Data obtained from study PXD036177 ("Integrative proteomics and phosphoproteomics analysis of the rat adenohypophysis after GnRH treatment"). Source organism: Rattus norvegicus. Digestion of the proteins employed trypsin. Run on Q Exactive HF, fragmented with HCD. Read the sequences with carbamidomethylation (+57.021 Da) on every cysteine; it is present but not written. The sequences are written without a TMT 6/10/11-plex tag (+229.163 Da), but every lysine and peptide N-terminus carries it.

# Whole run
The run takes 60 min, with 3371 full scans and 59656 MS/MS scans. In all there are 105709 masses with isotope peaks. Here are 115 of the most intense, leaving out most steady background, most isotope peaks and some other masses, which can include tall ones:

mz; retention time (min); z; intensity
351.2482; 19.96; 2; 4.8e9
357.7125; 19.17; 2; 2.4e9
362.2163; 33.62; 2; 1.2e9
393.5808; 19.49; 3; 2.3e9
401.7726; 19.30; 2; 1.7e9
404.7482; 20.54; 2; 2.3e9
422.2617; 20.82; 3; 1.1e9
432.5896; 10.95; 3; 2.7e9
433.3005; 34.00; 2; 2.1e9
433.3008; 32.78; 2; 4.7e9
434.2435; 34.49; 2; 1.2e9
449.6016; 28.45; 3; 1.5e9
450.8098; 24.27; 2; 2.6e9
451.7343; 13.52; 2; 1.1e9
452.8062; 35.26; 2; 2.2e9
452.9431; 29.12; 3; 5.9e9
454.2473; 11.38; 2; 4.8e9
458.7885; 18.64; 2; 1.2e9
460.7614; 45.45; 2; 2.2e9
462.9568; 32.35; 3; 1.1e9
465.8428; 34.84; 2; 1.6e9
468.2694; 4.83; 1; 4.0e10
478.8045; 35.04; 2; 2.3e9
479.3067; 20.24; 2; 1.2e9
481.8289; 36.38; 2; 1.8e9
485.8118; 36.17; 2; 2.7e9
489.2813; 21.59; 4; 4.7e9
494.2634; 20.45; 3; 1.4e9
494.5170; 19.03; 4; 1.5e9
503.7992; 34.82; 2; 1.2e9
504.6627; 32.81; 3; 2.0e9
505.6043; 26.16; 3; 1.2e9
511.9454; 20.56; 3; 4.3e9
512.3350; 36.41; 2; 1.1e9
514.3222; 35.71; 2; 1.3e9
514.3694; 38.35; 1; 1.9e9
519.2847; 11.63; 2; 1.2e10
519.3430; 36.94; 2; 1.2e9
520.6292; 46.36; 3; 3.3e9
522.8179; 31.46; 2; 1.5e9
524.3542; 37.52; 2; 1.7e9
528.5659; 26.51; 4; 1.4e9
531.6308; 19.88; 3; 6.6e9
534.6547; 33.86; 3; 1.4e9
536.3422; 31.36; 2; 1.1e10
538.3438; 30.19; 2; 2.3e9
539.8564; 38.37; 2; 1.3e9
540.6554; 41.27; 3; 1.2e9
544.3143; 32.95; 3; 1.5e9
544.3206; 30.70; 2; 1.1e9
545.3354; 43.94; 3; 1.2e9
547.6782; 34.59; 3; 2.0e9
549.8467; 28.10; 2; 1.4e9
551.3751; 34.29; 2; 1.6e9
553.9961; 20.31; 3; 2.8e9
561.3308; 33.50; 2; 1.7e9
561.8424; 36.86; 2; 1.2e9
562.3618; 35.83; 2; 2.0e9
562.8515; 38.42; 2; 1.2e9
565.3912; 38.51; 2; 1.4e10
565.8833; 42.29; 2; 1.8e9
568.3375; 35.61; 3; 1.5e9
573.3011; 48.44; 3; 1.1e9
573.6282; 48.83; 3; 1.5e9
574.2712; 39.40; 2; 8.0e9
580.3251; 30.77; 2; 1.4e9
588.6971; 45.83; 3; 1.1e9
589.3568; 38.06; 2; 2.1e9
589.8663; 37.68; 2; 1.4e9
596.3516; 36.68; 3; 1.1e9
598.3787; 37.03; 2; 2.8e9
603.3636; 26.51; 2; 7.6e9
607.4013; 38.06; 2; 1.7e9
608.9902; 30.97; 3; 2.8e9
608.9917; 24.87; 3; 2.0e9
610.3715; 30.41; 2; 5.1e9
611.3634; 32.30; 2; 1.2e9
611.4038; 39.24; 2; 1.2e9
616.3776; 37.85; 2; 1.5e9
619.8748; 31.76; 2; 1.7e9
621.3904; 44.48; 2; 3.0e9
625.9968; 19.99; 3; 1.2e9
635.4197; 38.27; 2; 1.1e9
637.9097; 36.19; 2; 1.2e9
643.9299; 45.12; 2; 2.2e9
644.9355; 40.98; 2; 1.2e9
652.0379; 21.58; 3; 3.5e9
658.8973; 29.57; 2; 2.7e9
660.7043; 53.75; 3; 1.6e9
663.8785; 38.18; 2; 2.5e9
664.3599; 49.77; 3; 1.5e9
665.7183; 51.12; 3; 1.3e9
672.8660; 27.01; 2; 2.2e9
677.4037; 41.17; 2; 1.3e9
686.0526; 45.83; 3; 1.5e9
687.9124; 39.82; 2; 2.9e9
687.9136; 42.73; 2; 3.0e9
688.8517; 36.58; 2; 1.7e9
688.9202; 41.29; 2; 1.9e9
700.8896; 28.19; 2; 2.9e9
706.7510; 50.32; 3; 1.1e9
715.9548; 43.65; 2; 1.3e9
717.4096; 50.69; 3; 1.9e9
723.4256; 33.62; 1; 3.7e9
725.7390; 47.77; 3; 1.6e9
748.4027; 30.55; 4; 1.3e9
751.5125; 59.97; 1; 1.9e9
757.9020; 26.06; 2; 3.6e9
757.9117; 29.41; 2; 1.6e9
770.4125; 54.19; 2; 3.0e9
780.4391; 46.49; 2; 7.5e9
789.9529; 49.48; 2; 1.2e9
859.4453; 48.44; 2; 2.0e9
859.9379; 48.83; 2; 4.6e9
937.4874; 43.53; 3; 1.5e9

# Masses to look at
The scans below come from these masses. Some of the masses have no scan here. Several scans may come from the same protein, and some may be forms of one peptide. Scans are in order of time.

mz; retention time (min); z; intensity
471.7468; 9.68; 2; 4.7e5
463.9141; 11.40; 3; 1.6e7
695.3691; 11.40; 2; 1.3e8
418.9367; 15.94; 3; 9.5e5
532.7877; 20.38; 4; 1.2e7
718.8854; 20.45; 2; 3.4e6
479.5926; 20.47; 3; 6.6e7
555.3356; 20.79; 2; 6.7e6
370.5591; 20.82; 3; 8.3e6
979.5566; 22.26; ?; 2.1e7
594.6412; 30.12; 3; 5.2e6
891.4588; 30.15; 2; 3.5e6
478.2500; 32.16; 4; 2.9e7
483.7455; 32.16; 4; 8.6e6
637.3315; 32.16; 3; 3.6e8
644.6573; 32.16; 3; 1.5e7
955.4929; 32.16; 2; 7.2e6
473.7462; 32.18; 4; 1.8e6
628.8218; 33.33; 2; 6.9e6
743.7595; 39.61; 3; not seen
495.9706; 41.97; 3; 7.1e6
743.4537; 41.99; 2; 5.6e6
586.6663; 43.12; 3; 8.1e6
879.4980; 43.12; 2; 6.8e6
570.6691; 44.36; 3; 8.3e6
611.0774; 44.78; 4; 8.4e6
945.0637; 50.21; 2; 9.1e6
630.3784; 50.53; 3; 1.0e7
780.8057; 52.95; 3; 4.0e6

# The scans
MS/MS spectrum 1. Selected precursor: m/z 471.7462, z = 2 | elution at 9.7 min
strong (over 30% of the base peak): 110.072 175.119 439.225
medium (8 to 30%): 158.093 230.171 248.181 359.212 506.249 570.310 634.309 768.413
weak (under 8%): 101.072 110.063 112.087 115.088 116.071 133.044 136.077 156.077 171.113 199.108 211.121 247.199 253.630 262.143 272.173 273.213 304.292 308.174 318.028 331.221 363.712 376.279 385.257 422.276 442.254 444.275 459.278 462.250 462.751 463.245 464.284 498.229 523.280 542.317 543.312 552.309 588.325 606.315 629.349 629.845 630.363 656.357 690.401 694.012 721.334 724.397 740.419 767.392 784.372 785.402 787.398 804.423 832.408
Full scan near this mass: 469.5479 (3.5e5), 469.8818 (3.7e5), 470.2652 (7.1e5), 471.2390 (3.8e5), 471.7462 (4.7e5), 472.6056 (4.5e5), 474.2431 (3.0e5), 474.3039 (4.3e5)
Annotation: none
Ranked matches: none found

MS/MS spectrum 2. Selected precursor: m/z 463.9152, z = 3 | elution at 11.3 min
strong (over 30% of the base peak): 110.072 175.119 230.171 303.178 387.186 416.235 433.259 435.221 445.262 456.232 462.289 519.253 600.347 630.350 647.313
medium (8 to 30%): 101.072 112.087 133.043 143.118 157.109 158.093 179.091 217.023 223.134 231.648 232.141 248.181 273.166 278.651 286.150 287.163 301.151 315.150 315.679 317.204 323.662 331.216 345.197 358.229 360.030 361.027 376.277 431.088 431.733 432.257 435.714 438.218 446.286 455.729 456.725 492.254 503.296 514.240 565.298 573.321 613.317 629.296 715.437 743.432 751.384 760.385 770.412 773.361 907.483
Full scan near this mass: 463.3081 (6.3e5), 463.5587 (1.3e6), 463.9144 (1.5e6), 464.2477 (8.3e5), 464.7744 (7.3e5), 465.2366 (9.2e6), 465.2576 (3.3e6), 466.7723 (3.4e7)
Annotation:
Imm-Q	101.072
Imm-R-NH3	112.087
y1-H2O	157.109
y1-NH3	158.093
y1	175.119
whole tag	230.171
y2-NH3	286.150
y2	303.178
b1	331.216
b2	445.262
y4	519.253
b3	573.321
b4-NH3	613.317
y5-H2O	629.296
y5	647.313
b5	743.432
Ranked matches: {"TNQGLQTDQR": "99%"}
From: Complement C3 (C3, P01026)

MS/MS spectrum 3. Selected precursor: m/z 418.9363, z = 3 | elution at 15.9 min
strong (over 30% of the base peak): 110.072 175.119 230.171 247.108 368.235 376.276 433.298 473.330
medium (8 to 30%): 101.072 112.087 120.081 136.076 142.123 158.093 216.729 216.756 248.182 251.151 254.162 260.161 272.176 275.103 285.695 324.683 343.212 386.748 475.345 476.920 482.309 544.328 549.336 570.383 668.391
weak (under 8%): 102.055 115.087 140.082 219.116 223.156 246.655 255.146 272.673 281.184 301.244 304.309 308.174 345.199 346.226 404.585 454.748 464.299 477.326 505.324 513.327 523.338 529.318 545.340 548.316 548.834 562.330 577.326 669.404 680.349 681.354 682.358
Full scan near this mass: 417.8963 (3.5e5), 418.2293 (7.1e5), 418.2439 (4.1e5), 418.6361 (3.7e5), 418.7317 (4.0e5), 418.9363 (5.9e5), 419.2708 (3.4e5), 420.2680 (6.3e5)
Annotation:
Imm-E	102.055
Imm-R-NH3	112.087
whole tag	230.171
y3++	285.695
a1	301.244
b4++	343.212
y1	376.276
y2	473.330
b3	529.318
y3	570.383
b4-NH3	668.391
Ranked matches: {"VAERPPK": "95%"}
From: Zinc finger FYVE domain-containing protein 26 (Zfyve26, D4A8G9)

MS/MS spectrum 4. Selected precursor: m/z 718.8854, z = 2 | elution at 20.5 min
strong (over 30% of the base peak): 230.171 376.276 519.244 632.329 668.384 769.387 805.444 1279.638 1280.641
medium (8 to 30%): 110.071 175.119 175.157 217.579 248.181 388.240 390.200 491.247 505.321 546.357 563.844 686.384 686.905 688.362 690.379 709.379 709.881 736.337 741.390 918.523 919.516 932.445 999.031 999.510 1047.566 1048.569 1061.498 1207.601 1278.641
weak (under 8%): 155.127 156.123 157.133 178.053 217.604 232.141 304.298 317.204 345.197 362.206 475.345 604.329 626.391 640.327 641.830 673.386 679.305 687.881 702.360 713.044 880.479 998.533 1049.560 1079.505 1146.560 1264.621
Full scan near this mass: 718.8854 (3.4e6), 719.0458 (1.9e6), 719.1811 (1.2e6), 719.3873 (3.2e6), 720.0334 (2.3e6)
Annotation:
Imm-H	110.071
whole tag	230.171
a1	362.206
y1	376.276
b1	390.200
a2	491.247
y2	505.321
b2	519.244
a3	604.329
b3	632.329
y3	668.384
precursor-H2O++	709.881
a4	741.390
b4	769.387
y4	805.444
y5	918.523
b5	932.445
y6	1047.566
y6 isotope	1048.569
b6	1061.498
Ranked matches: {"CELHYEK": "99%"}
From: Haptoglobin (Hp, P06866)

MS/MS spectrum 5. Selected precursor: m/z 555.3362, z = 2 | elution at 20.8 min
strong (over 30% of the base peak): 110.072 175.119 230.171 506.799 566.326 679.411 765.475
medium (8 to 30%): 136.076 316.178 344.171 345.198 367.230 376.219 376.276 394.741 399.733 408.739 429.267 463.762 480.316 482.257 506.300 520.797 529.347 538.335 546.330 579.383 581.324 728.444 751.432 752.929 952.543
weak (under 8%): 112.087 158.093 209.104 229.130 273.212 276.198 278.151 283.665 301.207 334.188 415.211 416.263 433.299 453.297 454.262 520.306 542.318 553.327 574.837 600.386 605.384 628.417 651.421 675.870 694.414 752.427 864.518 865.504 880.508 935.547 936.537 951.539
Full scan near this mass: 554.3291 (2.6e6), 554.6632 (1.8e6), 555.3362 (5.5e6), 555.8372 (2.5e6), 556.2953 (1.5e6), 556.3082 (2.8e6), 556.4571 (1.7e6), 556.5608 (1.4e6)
Annotation:
Imm-H	110.072
Imm-R-NH3	112.087
y1-NH3	158.093
y1	175.119
y2-NH3	229.130
whole tag	230.171
b1	345.198
b5++	376.219
y4	416.263
a2	454.262
b2	482.257
y5	529.347
precursor-H2O++	546.330
a3	553.327
b3	581.324
y6	628.417
b4	694.414
b5	751.432
y7	765.475
b6	864.518
b7	935.547
Ranked matches: {"DHVLGLAR": "99%"}
From: Complement C3 (C3, P01026)

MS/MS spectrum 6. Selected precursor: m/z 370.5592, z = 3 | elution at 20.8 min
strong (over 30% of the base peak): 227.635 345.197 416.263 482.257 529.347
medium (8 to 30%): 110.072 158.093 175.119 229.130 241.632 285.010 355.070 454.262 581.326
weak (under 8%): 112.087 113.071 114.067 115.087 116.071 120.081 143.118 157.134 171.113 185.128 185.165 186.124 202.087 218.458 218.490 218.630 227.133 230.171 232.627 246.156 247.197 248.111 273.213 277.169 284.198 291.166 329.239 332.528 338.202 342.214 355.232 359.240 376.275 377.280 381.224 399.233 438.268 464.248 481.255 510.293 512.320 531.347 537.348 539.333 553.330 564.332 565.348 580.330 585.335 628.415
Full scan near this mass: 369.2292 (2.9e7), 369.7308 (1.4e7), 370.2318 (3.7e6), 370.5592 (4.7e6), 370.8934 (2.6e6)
Same neutral mass as scan 5, at another charge and at about the same time. Shared peaks include that scan's b1, b2, b3, y1, y4, y5 and y6.
Annotation:
Imm-H	110.072
Imm-R-NH3	112.087
internal LG-CO	143.118
internal LA-CO	157.134
y1-NH3	158.093
internal LG	171.113
y1	175.119
internal LA	185.128
y2-NH3	229.130
whole tag	230.171
b2-H2O++	232.627
b2++	241.632
y2	246.156
internal LGL	284.198
b3++	291.166
y3-NH3	342.214
b1	345.197
internal LGLA	355.232
y3	359.240
y4-NH3	399.233
y4	416.263
a2	454.262
b2-H2O	464.248
b2	482.257
y5-NH3	512.320
y5	529.347
a3	553.330
b3	581.326
y6	628.415
Ranked matches: {"DHVLGLAR": "99%"}
From: Complement C3 (C3, P01026)

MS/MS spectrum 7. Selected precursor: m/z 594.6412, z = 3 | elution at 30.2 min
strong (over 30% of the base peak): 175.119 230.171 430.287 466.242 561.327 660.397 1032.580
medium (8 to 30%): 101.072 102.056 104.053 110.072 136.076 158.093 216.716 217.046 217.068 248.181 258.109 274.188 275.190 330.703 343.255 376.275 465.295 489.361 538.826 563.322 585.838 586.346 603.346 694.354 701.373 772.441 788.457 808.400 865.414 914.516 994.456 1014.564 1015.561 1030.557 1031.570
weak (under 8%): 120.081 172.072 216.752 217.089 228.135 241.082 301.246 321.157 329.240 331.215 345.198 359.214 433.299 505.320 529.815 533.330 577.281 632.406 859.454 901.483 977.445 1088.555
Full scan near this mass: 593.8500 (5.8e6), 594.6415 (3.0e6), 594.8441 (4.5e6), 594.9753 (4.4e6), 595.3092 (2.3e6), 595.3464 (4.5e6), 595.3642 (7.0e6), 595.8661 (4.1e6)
Annotation:
Imm-Q	101.072
Imm-E	102.056
Imm-M	104.053
Imm-Y	136.076
y1-NH3	158.093
internal GN	172.072
y1	175.119
internal VQ	228.135
whole tag	230.171
internal QE	258.109
y2-NH3	321.157
b1	331.215
b2	430.287
y4	466.242
a3	533.330
b3	561.327
y5-H2O	577.281
a4	632.406
b4	660.397
y6	694.354
b5	788.457
y7	808.400
y8	865.414
y9-NH3	977.445
y9	994.456
b8	1088.555
Ranked matches: {"TVMVQEGNVEGAYR": "99%"}
From: Mitochondrial ribosomal protein S21 (Predicted), isoform CRA_a (Mrps21, F7FNX8)

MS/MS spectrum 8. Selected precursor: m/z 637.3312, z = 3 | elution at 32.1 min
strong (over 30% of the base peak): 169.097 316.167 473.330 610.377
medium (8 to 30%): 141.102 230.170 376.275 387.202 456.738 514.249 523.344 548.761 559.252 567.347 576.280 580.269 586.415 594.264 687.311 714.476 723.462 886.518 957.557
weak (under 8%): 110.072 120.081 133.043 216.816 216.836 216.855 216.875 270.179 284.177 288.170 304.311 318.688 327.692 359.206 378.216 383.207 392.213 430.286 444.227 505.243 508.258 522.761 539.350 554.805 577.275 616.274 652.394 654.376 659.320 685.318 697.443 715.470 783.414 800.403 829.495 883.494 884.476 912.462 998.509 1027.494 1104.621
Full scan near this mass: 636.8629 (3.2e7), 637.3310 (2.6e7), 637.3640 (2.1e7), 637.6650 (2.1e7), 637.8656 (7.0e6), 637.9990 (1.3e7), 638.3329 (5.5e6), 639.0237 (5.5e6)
Annotation:
Imm-H	110.072
Imm-F	120.081
Imm-C(cam)	133.043
whole tag	230.170
b3++	284.177
b4-H2O++	318.688
b4++	327.692
y1	376.275
b5-H2O++	383.207
b5++	392.213
b2	430.286
b6++	456.738
b7-H2O++	505.243
b7++	514.249
y2	523.344
a3	539.350
b3	567.347
b8++	594.264
y3	610.377
b4	654.376
b10-H2O++	685.318
y4	723.462
b5	783.414
y5	883.494
b6	912.462
y6	998.509
b7	1027.494
Ranked matches: {"ISHSEEDCLSFK": "99%"}
From: Complement C3 (C3, P01026)

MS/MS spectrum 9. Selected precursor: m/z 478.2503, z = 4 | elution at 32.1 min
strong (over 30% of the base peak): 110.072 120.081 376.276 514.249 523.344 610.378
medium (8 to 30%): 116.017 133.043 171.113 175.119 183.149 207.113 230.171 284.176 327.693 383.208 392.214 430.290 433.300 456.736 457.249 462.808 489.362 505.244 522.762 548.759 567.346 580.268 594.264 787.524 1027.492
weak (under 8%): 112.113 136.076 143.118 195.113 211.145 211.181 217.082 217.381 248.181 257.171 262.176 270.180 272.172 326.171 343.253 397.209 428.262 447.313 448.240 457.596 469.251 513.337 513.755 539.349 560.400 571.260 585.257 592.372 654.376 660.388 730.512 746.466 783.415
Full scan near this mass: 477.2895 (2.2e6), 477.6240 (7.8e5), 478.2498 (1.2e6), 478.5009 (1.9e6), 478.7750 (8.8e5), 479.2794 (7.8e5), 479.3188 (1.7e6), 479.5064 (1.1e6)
The same neutral mass as scan 8, at another charge and at about the same time. The peaks in common include scan 8's b5++, b6++, b7, b7++, b8++, y1, y2 and y3.
Annotation:
Imm-H	110.072
Imm-F	120.081
Imm-C(cam)	133.043
internal SE	217.082
whole tag	230.171
y2++	262.176
b3++	284.176
b4++	327.693
b1	343.253
y1	376.276
b5-H2O++	383.208
b5++	392.214
b2	430.290
b6++	456.736
b7-H2O++	505.244
b7++	514.249
y2	523.344
a3	539.349
b3	567.346
b8-H2O++	585.257
y3-H2O	592.372
b8++	594.264
y3	610.378
b4	654.376
b5	783.415
b7	1027.492
Ranked matches: {"ISHSEEDCLSFK": "99%"}
From: Complement C3 (C3, P01026)

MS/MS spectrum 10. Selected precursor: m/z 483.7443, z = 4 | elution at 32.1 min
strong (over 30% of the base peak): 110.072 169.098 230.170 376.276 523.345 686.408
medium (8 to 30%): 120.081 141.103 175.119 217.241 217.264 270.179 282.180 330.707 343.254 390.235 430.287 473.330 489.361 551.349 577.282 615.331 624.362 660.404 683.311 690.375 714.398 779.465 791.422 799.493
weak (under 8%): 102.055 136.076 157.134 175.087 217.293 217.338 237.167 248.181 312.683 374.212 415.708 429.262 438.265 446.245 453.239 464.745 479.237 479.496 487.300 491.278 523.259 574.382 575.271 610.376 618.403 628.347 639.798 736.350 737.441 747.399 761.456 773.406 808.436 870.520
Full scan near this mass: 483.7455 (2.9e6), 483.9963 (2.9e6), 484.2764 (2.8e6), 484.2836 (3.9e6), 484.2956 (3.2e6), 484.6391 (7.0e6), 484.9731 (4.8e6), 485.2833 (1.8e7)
Relative to scan 9, this peptide measures about 21.98 Da heavier. Shared peaks include that scan's b1, b2, y1, y2 and y3.
Annotation:
Imm-E	102.055
Imm-H	110.072
Imm-F	120.081
whole tag	230.170
b1	343.254
y1	376.276
b2	430.287
precursor-H2O++++	479.237
y2	523.345
y7++	575.271
y3	610.376
y8++	639.798
y9++	683.311
Ranked matches: {"ISHSEEDCLSFK with a sodium ion in place of a proton (+21.982 Da) (unlocalised)": "90%"}
From: Complement C3 (C3, P01026)

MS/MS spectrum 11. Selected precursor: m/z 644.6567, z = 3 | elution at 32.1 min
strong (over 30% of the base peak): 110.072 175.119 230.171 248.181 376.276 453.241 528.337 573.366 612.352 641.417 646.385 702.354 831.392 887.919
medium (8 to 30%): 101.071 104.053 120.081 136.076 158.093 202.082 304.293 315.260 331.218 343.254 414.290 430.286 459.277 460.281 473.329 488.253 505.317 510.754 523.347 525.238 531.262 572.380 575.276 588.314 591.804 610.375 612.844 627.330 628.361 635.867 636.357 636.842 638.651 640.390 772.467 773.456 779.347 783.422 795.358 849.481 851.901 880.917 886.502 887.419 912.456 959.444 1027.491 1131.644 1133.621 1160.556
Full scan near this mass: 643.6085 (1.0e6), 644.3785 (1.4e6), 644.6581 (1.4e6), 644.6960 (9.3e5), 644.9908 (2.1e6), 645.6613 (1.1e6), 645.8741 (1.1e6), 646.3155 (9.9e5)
Same neutral mass as scan 10, at another charge and at about the same time. A modification may sit on another residue here, which would move the fragments between the two sites. Recurring here: scan 10's b1, b2, y1, y2, y3 and y7++.
Annotation:
Imm-H	110.072
Imm-F	120.081
whole tag	230.171
a1	315.260
b1	343.254
y1	376.276
b2	430.286
y6++	510.754
y2	523.347
b7++	525.238
y7++	575.276
y3	610.375
precursor-H2O+++	638.651
b5	783.422
y11++	795.358
b6	912.456
Ranked matches: {"ISHSEEDCLSFK plus a sodium ion in place of a proton (+21.982 Da), site not determined": "90%"}
From: Complement C3 (C3, P01026)

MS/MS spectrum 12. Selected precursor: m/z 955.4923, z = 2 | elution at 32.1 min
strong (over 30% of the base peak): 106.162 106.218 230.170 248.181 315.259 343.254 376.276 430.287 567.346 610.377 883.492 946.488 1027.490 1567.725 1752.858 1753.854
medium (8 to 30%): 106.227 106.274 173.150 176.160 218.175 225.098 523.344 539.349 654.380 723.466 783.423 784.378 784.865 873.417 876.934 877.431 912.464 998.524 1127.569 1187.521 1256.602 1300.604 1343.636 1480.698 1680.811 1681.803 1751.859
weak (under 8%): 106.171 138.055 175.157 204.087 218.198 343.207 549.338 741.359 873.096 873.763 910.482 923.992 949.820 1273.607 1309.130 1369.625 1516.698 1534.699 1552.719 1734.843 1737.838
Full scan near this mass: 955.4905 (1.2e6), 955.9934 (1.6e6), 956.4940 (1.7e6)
Same neutral mass as scan 8, in a different charge state and at about the same time. The peaks in common include scan 8's b6, b7, y1, y2, y3, y4, y5 and y6.
Annotation:
internal SH	225.098
whole tag	230.170
a1	315.259
b1	343.254
y1	376.276
b2	430.287
y2	523.344
a3	539.349
b3-H2O	549.338
b3	567.346
y3	610.377
b4	654.380
y4	723.466
b5	783.423
y5	883.492
b6	912.464
precursor-H2O++	946.488
y6	998.524
b7	1027.490
y7	1127.569
b8	1187.521
y8	1256.602
b9	1300.604
y9	1343.636
b10-H2O	1369.625
y10	1480.698
b11-H2O	1516.698
b11	1534.699
y11	1567.725
Ranked matches: {"ISHSEEDCLSFK": "99%"}
From: Complement C3 (C3, P01026)

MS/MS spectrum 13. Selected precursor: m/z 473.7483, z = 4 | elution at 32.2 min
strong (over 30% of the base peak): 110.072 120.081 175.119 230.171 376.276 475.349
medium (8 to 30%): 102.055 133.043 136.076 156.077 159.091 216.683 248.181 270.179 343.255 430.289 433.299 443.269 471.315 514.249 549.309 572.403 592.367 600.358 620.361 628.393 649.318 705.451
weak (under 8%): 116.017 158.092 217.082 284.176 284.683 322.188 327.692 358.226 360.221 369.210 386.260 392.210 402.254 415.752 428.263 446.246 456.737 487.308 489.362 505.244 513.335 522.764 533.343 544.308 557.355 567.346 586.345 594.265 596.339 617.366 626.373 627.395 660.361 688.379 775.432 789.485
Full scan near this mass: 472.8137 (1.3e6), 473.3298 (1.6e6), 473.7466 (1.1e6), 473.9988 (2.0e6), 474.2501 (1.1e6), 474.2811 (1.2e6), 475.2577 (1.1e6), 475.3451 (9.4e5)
Relative to scan 12, the neutral mass is about 18.01 Da lighter. The peaks in common include that scan's b1, b2, b3 and y1. Shifted by that mass: scan 12's y3 to 592.367, y4 to 705.451.
Annotation:
Imm-E	102.055
Imm-H	110.072
Imm-F	120.081
Imm-C(cam)	133.043
whole tag	230.171
b3++	284.176
b4++	327.692
b1	343.255
y1	376.276
b5++	392.210
b2	430.289
b6++	456.737
b7-H2O++	505.244
b7++	514.249
b3	567.346
y3	592.367
b8++	594.265
y4	705.451
Ranked matches: {"ISHSEEDCLS(-h2o)FK": "85%"}
From: Complement C3 (C3, P01026)

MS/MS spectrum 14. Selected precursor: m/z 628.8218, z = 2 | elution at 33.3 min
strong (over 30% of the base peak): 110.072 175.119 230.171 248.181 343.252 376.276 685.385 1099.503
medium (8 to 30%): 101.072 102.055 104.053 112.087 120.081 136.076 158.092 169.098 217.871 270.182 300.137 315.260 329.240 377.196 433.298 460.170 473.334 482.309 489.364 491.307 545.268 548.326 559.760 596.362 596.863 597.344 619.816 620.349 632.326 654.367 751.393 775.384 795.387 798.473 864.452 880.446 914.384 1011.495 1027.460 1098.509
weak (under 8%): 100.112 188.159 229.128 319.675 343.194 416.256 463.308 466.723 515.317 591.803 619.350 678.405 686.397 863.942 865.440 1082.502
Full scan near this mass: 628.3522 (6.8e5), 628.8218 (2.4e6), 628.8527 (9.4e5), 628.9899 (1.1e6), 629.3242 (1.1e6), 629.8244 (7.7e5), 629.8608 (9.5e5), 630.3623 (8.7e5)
Annotation:
Imm-E	102.055
Imm-M	104.053
Imm-R-NH3	112.087
Imm-Y	136.076
y1-NH3	158.092
y1	175.119
y2-NH3	229.128
whole tag	230.171
a1	315.260
b1	343.252
y3	377.196
precursor-H2O++	619.816
b3	620.349
b4	751.393
b5	880.446
y7	914.384
b6	1011.495
b7	1082.502
Ranked matches: {"IYNMEMAR": "99%"}
From: Mitochondrial ribosomal protein S21 (Predicted), isoform CRA_a (Mrps21, F7FNX8)

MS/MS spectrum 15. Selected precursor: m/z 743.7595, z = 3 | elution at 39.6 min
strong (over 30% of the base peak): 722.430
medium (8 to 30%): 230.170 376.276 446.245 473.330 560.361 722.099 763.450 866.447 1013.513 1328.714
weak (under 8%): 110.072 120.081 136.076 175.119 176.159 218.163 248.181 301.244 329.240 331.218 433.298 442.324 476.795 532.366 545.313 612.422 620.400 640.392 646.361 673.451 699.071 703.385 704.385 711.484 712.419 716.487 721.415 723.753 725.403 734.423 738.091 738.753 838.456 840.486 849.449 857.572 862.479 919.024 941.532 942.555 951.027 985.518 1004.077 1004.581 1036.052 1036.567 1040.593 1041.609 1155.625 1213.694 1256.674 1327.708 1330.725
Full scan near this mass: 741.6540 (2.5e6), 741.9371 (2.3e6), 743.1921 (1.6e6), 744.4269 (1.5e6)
Annotation:
whole tag	230.170
a1	301.244
b1	329.240
y1	376.276
y2	433.298
b2	442.324
y3	532.366
b4-CH4SO	640.392
b4	704.385
y5	716.487
precursor-CH4SO+++	722.430
precursor-NH3+++	738.091
y13++	763.450
y16-CH4SO++	919.024
y16++	951.027
y10	1213.694
Ranked matches: {"VLM(ox)DGVRPSSPEALVGK": "99%"}
From: Complement C3 (C3, P01026)
Probable co-eluting peptide: TDVTGYFPK [z=2] - b2 446.245, y2 473.330, b3 545.313, y3 620.400, b4 646.361, b5 703.385, y5 840.486, b6 866.447, y6 941.532, b7 1013.513, y7 1040.593, y8 1155.625

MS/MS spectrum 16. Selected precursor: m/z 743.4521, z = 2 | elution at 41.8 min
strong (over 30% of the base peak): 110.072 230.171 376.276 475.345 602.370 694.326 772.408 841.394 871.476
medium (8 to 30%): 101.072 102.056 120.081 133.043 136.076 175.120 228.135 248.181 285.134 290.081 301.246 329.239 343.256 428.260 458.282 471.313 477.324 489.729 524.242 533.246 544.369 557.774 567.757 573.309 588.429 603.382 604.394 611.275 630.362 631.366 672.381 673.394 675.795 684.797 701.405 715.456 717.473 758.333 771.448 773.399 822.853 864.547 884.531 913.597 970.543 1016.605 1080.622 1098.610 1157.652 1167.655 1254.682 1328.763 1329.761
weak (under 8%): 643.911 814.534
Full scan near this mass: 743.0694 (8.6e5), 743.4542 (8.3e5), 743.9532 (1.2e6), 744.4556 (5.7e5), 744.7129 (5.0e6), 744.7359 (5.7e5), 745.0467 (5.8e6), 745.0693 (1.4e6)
Annotation:
Imm-E	102.056
whole tag	230.171
a1	301.246
b1	329.239
y1	376.276
b2	458.282
b3	573.309
y3	602.370
b4	672.381
y4	715.456
b5	771.448
y5	814.534
b6	884.531
y6	913.597
y8	1157.652
Ranked matches: {"VEDVVLPEK": "99%"}
From: Protein arginine methyltransferase 2 (Prmt2, Q6AYB9)

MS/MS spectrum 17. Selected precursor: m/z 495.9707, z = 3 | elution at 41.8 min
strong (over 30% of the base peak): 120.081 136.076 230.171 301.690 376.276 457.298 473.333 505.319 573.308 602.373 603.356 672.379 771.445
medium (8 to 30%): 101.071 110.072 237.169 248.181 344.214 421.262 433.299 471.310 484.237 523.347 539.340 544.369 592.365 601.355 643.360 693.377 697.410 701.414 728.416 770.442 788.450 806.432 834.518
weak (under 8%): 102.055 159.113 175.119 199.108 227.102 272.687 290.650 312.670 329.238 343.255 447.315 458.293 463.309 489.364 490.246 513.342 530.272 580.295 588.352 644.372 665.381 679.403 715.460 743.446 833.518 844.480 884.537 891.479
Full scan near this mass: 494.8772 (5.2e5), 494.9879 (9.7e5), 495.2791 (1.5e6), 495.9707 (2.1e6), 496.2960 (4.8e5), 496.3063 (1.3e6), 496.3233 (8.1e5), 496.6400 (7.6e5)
Same neutral mass as scan 16, at another charge and at about the same time. The peaks in common include that scan's b1, b3, b4, b5, b6, y1, y3 and y4.
Annotation:
Imm-E	102.055
internal PE-CO	199.108
internal PE	227.102
whole tag	230.171
y3++	301.690
b1	329.238
y1	376.276
y6++	457.298
y2	505.319
b3	573.308
y3	602.373
b4	672.379
y4	715.460
precursor++	743.446
b5	771.445
b6	884.537
Ranked matches: {"VEDVVLPEK": "99%"}
From: Protein arginine methyltransferase 2 (Prmt2, Q6AYB9)

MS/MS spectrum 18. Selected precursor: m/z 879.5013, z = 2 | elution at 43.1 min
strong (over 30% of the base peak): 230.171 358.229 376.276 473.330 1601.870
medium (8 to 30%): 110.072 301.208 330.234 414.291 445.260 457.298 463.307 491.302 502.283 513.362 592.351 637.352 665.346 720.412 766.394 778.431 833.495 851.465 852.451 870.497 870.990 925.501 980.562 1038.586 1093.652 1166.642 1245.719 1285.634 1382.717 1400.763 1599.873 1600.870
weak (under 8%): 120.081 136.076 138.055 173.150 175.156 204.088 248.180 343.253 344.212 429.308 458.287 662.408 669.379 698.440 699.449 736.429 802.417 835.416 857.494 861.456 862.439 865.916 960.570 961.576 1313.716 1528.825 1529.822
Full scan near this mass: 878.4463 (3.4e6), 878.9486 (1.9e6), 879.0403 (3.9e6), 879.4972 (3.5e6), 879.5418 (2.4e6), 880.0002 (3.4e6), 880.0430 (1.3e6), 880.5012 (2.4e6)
Annotation:
Imm-F	120.081
Imm-Y	136.076
whole tag	230.171
a1	330.234
b1	358.229
y1	376.276
b2	445.260
y2	491.302
b3	502.283
y3	592.351
a4	637.352
b4	665.346
y4	720.412
b5	778.431
y5	833.495
precursor-H2O++	870.497
precursor-NH3++	870.990
b6	925.501
y6	980.562
b7	1038.586
y7	1093.652
b8	1166.642
b10	1382.717
y10	1400.763
Ranked matches: {"QSGYLFIQTDK": "99%"}
From: Complement C3 (C3, P01026)

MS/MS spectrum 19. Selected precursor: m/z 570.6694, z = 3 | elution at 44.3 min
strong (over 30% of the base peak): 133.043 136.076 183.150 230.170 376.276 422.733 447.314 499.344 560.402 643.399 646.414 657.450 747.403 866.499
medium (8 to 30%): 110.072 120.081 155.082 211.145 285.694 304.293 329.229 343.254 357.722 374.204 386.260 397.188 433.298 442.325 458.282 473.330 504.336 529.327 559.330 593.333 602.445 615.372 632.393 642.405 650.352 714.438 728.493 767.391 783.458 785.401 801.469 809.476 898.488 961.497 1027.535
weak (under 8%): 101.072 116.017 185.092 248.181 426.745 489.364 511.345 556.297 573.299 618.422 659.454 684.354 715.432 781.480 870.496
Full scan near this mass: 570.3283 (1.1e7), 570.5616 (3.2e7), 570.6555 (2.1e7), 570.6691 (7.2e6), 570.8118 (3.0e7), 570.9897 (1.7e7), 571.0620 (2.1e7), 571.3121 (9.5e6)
Annotation:
Imm-Q	101.072
Imm-Y	136.076
whole tag	230.170
y3++	285.694
y1	376.276
y2	473.330
b2	556.297
b3	684.354
b4-H2O	767.391
b4	785.401
a5	870.496
b5	898.488
b6	1027.535
Ranked matches: {"YYQTIEIPPK": "99%"}
From: Complement C3 (C3, P01026)
Probable co-eluting peptide: GVLFYGPPGCGK [z=3] - b2 386.260, y2 433.298, b3 499.344, b4 646.414, y4 650.352, y5 747.403, b5 809.476, b6 866.499

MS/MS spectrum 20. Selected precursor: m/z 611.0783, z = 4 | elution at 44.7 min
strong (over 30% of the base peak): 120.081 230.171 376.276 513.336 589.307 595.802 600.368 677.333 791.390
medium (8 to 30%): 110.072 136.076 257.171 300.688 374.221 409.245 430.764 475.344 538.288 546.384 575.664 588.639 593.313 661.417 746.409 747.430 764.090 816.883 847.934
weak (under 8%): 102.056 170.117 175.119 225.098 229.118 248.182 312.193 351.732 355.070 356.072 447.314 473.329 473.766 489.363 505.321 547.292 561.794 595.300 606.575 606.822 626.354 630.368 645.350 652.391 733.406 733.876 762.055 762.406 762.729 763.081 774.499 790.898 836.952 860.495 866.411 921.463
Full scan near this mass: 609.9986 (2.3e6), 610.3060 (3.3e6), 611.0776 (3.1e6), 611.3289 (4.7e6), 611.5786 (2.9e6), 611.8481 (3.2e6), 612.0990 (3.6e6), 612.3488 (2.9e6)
Annotation:
Imm-E	102.056
Imm-H	110.072
Imm-F	120.081
Imm-Y	136.076
internal SH	225.098
internal LD	229.118
whole tag	230.171
y2++	257.171
y3++	300.688
b2++	351.732
y4++	374.221
y1	376.276
b3++	409.245
y5++	430.764
b4++	473.766
y2	513.336
b5++	538.288
y3	600.368
precursor-NH3++++	606.575
precursor-NH3++++ isotope	606.822
y8++	626.354
y4	747.430
b9++	790.898
Ranked matches: {"KDDEENYLDLFSHK as its M+1 isotope": "90%"}

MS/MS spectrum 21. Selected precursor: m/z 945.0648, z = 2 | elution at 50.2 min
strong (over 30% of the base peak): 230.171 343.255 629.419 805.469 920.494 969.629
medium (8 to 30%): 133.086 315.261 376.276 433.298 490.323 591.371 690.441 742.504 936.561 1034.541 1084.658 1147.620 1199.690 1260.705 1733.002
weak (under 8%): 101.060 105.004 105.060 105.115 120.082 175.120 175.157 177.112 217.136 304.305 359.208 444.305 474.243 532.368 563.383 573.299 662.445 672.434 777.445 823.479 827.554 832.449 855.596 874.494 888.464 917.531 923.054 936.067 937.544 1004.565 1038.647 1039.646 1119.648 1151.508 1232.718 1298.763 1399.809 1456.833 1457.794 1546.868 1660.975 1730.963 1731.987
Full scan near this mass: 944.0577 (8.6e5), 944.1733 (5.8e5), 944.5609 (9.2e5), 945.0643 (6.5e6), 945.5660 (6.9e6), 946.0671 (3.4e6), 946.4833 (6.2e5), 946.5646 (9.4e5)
Annotation:
Imm-F	120.082
whole tag	230.171
a1	315.261
b1	343.255
y1	376.276
y2	433.298
b2	490.323
y3	532.368
b3	591.371
y4	629.419
a4	662.445
b4-H2O	672.434
b4	690.441
y5	742.504
b5	805.469
y6	855.596
b6	920.494
y7	969.629
b7	1034.541
y8	1084.658
b8	1147.620
y9	1199.690
a9	1232.718
b9	1260.705
y10	1298.763
y11	1399.809
b11	1456.833
y12	1546.868
Ranked matches: {"IFTVDN(deam)NLLPVGK": "99%"}
From: Complement C3 (C3, P01026)

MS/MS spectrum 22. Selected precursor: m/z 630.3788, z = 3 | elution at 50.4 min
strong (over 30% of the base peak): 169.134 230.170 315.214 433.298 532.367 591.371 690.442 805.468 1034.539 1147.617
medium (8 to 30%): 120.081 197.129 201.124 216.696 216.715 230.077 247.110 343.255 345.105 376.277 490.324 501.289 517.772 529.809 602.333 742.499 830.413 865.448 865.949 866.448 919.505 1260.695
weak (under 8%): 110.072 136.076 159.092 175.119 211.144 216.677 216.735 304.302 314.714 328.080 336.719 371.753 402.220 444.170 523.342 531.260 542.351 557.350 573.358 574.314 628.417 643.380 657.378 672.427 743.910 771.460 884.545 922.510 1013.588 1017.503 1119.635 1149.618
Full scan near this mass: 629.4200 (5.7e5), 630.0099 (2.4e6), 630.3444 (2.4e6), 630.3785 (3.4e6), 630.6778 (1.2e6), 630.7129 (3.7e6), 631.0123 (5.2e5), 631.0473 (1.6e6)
Same neutral mass as scan 21, in a different charge state and at about the same time. A modification may sit on another residue here, which would move the fragments between the two sites. Shared peaks include that scan's b5, b7, b8, b9, y1, y2, y3 and y5.
Annotation:
Imm-F	120.081
internal PV-CO	169.134
internal PV	197.129
internal TV	201.124
internal LP	211.144
internal DN	230.077
whole tag	230.170
y4++	315.214
b1	343.255
internal DNN(deam)	345.105
y5++	371.753
y1	376.277
y2	433.298
internal VDNN(deam)	444.170
b2	490.324
y3	532.367
b3-H2O	573.358
b3	591.371
b4-H2O	672.427
b4	690.442
y5	742.499
b5	805.468
b6	919.505
b7-NH3	1017.503
b7	1034.539
b8	1147.617
b9	1260.695
Ranked matches: {"IFTVDNN(deam)LLPVGK": "98%"}
From: Complement C3 (C3, P01026)

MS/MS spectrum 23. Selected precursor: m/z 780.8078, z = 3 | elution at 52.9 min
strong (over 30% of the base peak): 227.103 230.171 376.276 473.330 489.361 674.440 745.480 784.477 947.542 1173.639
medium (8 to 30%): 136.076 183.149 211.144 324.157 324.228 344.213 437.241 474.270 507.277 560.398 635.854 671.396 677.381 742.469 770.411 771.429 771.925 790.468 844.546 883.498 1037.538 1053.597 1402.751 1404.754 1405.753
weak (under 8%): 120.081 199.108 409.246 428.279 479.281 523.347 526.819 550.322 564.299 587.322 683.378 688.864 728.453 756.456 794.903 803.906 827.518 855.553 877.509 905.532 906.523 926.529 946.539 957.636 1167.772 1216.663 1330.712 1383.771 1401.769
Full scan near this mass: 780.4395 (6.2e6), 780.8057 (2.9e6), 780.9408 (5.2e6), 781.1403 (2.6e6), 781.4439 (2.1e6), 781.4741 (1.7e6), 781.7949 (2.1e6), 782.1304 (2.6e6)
Annotation:
Imm-Y	136.076
internal PL-CO	183.149
internal PE-CO	199.108
internal PL	211.144
internal PE	227.103
whole tag	230.171
internal PEP	324.157
internal PLL	324.228
y1	376.276
internal PEPL	437.241
y2	489.361
internal PEPLL	550.322
y3	560.398
b4	671.396
y4	674.440
y5-NH3	728.453
y5	745.480
b5	784.477
y6-NH3	827.518
y6	844.546
b6	947.542
y7	957.636
y9	1167.772
b8	1173.639
b10	1383.771
Ranked matches: {"AQLELYPEPLLVANAIK": "99%"}
From: Hyccin PI4KA lipid kinase complex subunit 1 (Hycc1, A0ABK0M1U5)
Probable co-eluting peptide: NYGLLSCFK [z=2] - b2 507.277, y2 523.347, b3 564.299, b4 677.381, y3 683.378, y4 770.411, b5 790.468, y5 883.498, b7 1037.538, y7 1053.597, y8 1216.663

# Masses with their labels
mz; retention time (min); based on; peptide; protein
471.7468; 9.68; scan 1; unknown; -
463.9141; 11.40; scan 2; TNQGLQTDQR; C3
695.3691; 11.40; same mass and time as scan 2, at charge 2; TNQGLQTDQR; C3
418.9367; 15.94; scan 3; VAERPPK; Zfyve26
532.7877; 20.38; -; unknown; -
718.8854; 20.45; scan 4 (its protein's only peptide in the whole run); CELHYEK; Hp (rests on one peptide)
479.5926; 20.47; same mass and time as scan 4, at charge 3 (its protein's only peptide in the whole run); CELHYEK; Hp (rests on one peptide)
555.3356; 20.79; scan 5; DHVLGLAR; C3
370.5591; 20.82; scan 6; DHVLGLAR; C3
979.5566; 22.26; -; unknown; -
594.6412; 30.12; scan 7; TVMVQEGNVEGAYR; Mrps21
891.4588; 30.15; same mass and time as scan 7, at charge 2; TVMVQEGNVEGAYR; Mrps21
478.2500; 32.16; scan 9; ISHSEEDCLSFK; C3
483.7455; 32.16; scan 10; ISHSEEDCLSFK plus a sodium ion in place of a proton (+21.982 Da), site not determined; C3
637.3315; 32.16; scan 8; ISHSEEDCLSFK; C3
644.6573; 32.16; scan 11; ISHSEEDCLSFK and a sodium ion in place of a proton (+21.982 Da), position not fixed by the fragments; C3
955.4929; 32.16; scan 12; ISHSEEDCLSFK; C3
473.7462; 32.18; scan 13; ISHSEEDCLS(-h2o)FK; C3
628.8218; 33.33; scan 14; IYNMEMAR; Mrps21
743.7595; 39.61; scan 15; VLM(ox)DGVRPSSPEALVGK; C3
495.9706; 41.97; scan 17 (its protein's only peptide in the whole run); VEDVVLPEK; Prmt2 (rests on one peptide)
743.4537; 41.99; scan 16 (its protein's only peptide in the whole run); VEDVVLPEK; Prmt2 (rests on one peptide)
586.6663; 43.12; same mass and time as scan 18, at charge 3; QSGYLFIQTDK; C3
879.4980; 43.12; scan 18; QSGYLFIQTDK; C3
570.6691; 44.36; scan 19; YYQTIEIPPK; C3
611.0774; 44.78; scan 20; KDDEENYLDLFSHK as its M+1 isotope; -
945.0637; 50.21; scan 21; IFTVDN(deam)NLLPVGK; C3
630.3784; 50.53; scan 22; IFTVDNN(deam)LLPVGK; C3
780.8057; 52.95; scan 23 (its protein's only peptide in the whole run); AQLELYPEPLLVANAIK; Hycc1 (rests on one peptide)

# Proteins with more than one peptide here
- Scans 2, 5, 6, 8, 9, 10, 11, 12, 13, 15, 18, 19, 21 and 22: 7 peptides of Complement C3 (C3, P01026). These scans cover residues 126-136, 149-161, 306-322, 647-656, 741-748, 882-891 and 1451-1462 of its 1663 residues.
- Scans 7 and 14: 2 peptides of Mitochondrial ribosomal protein S21 (Predicted), isoform CRA_a (Mrps21, F7FNX8). These scans cover residues 11-24 and 63-70 of its 87 residues.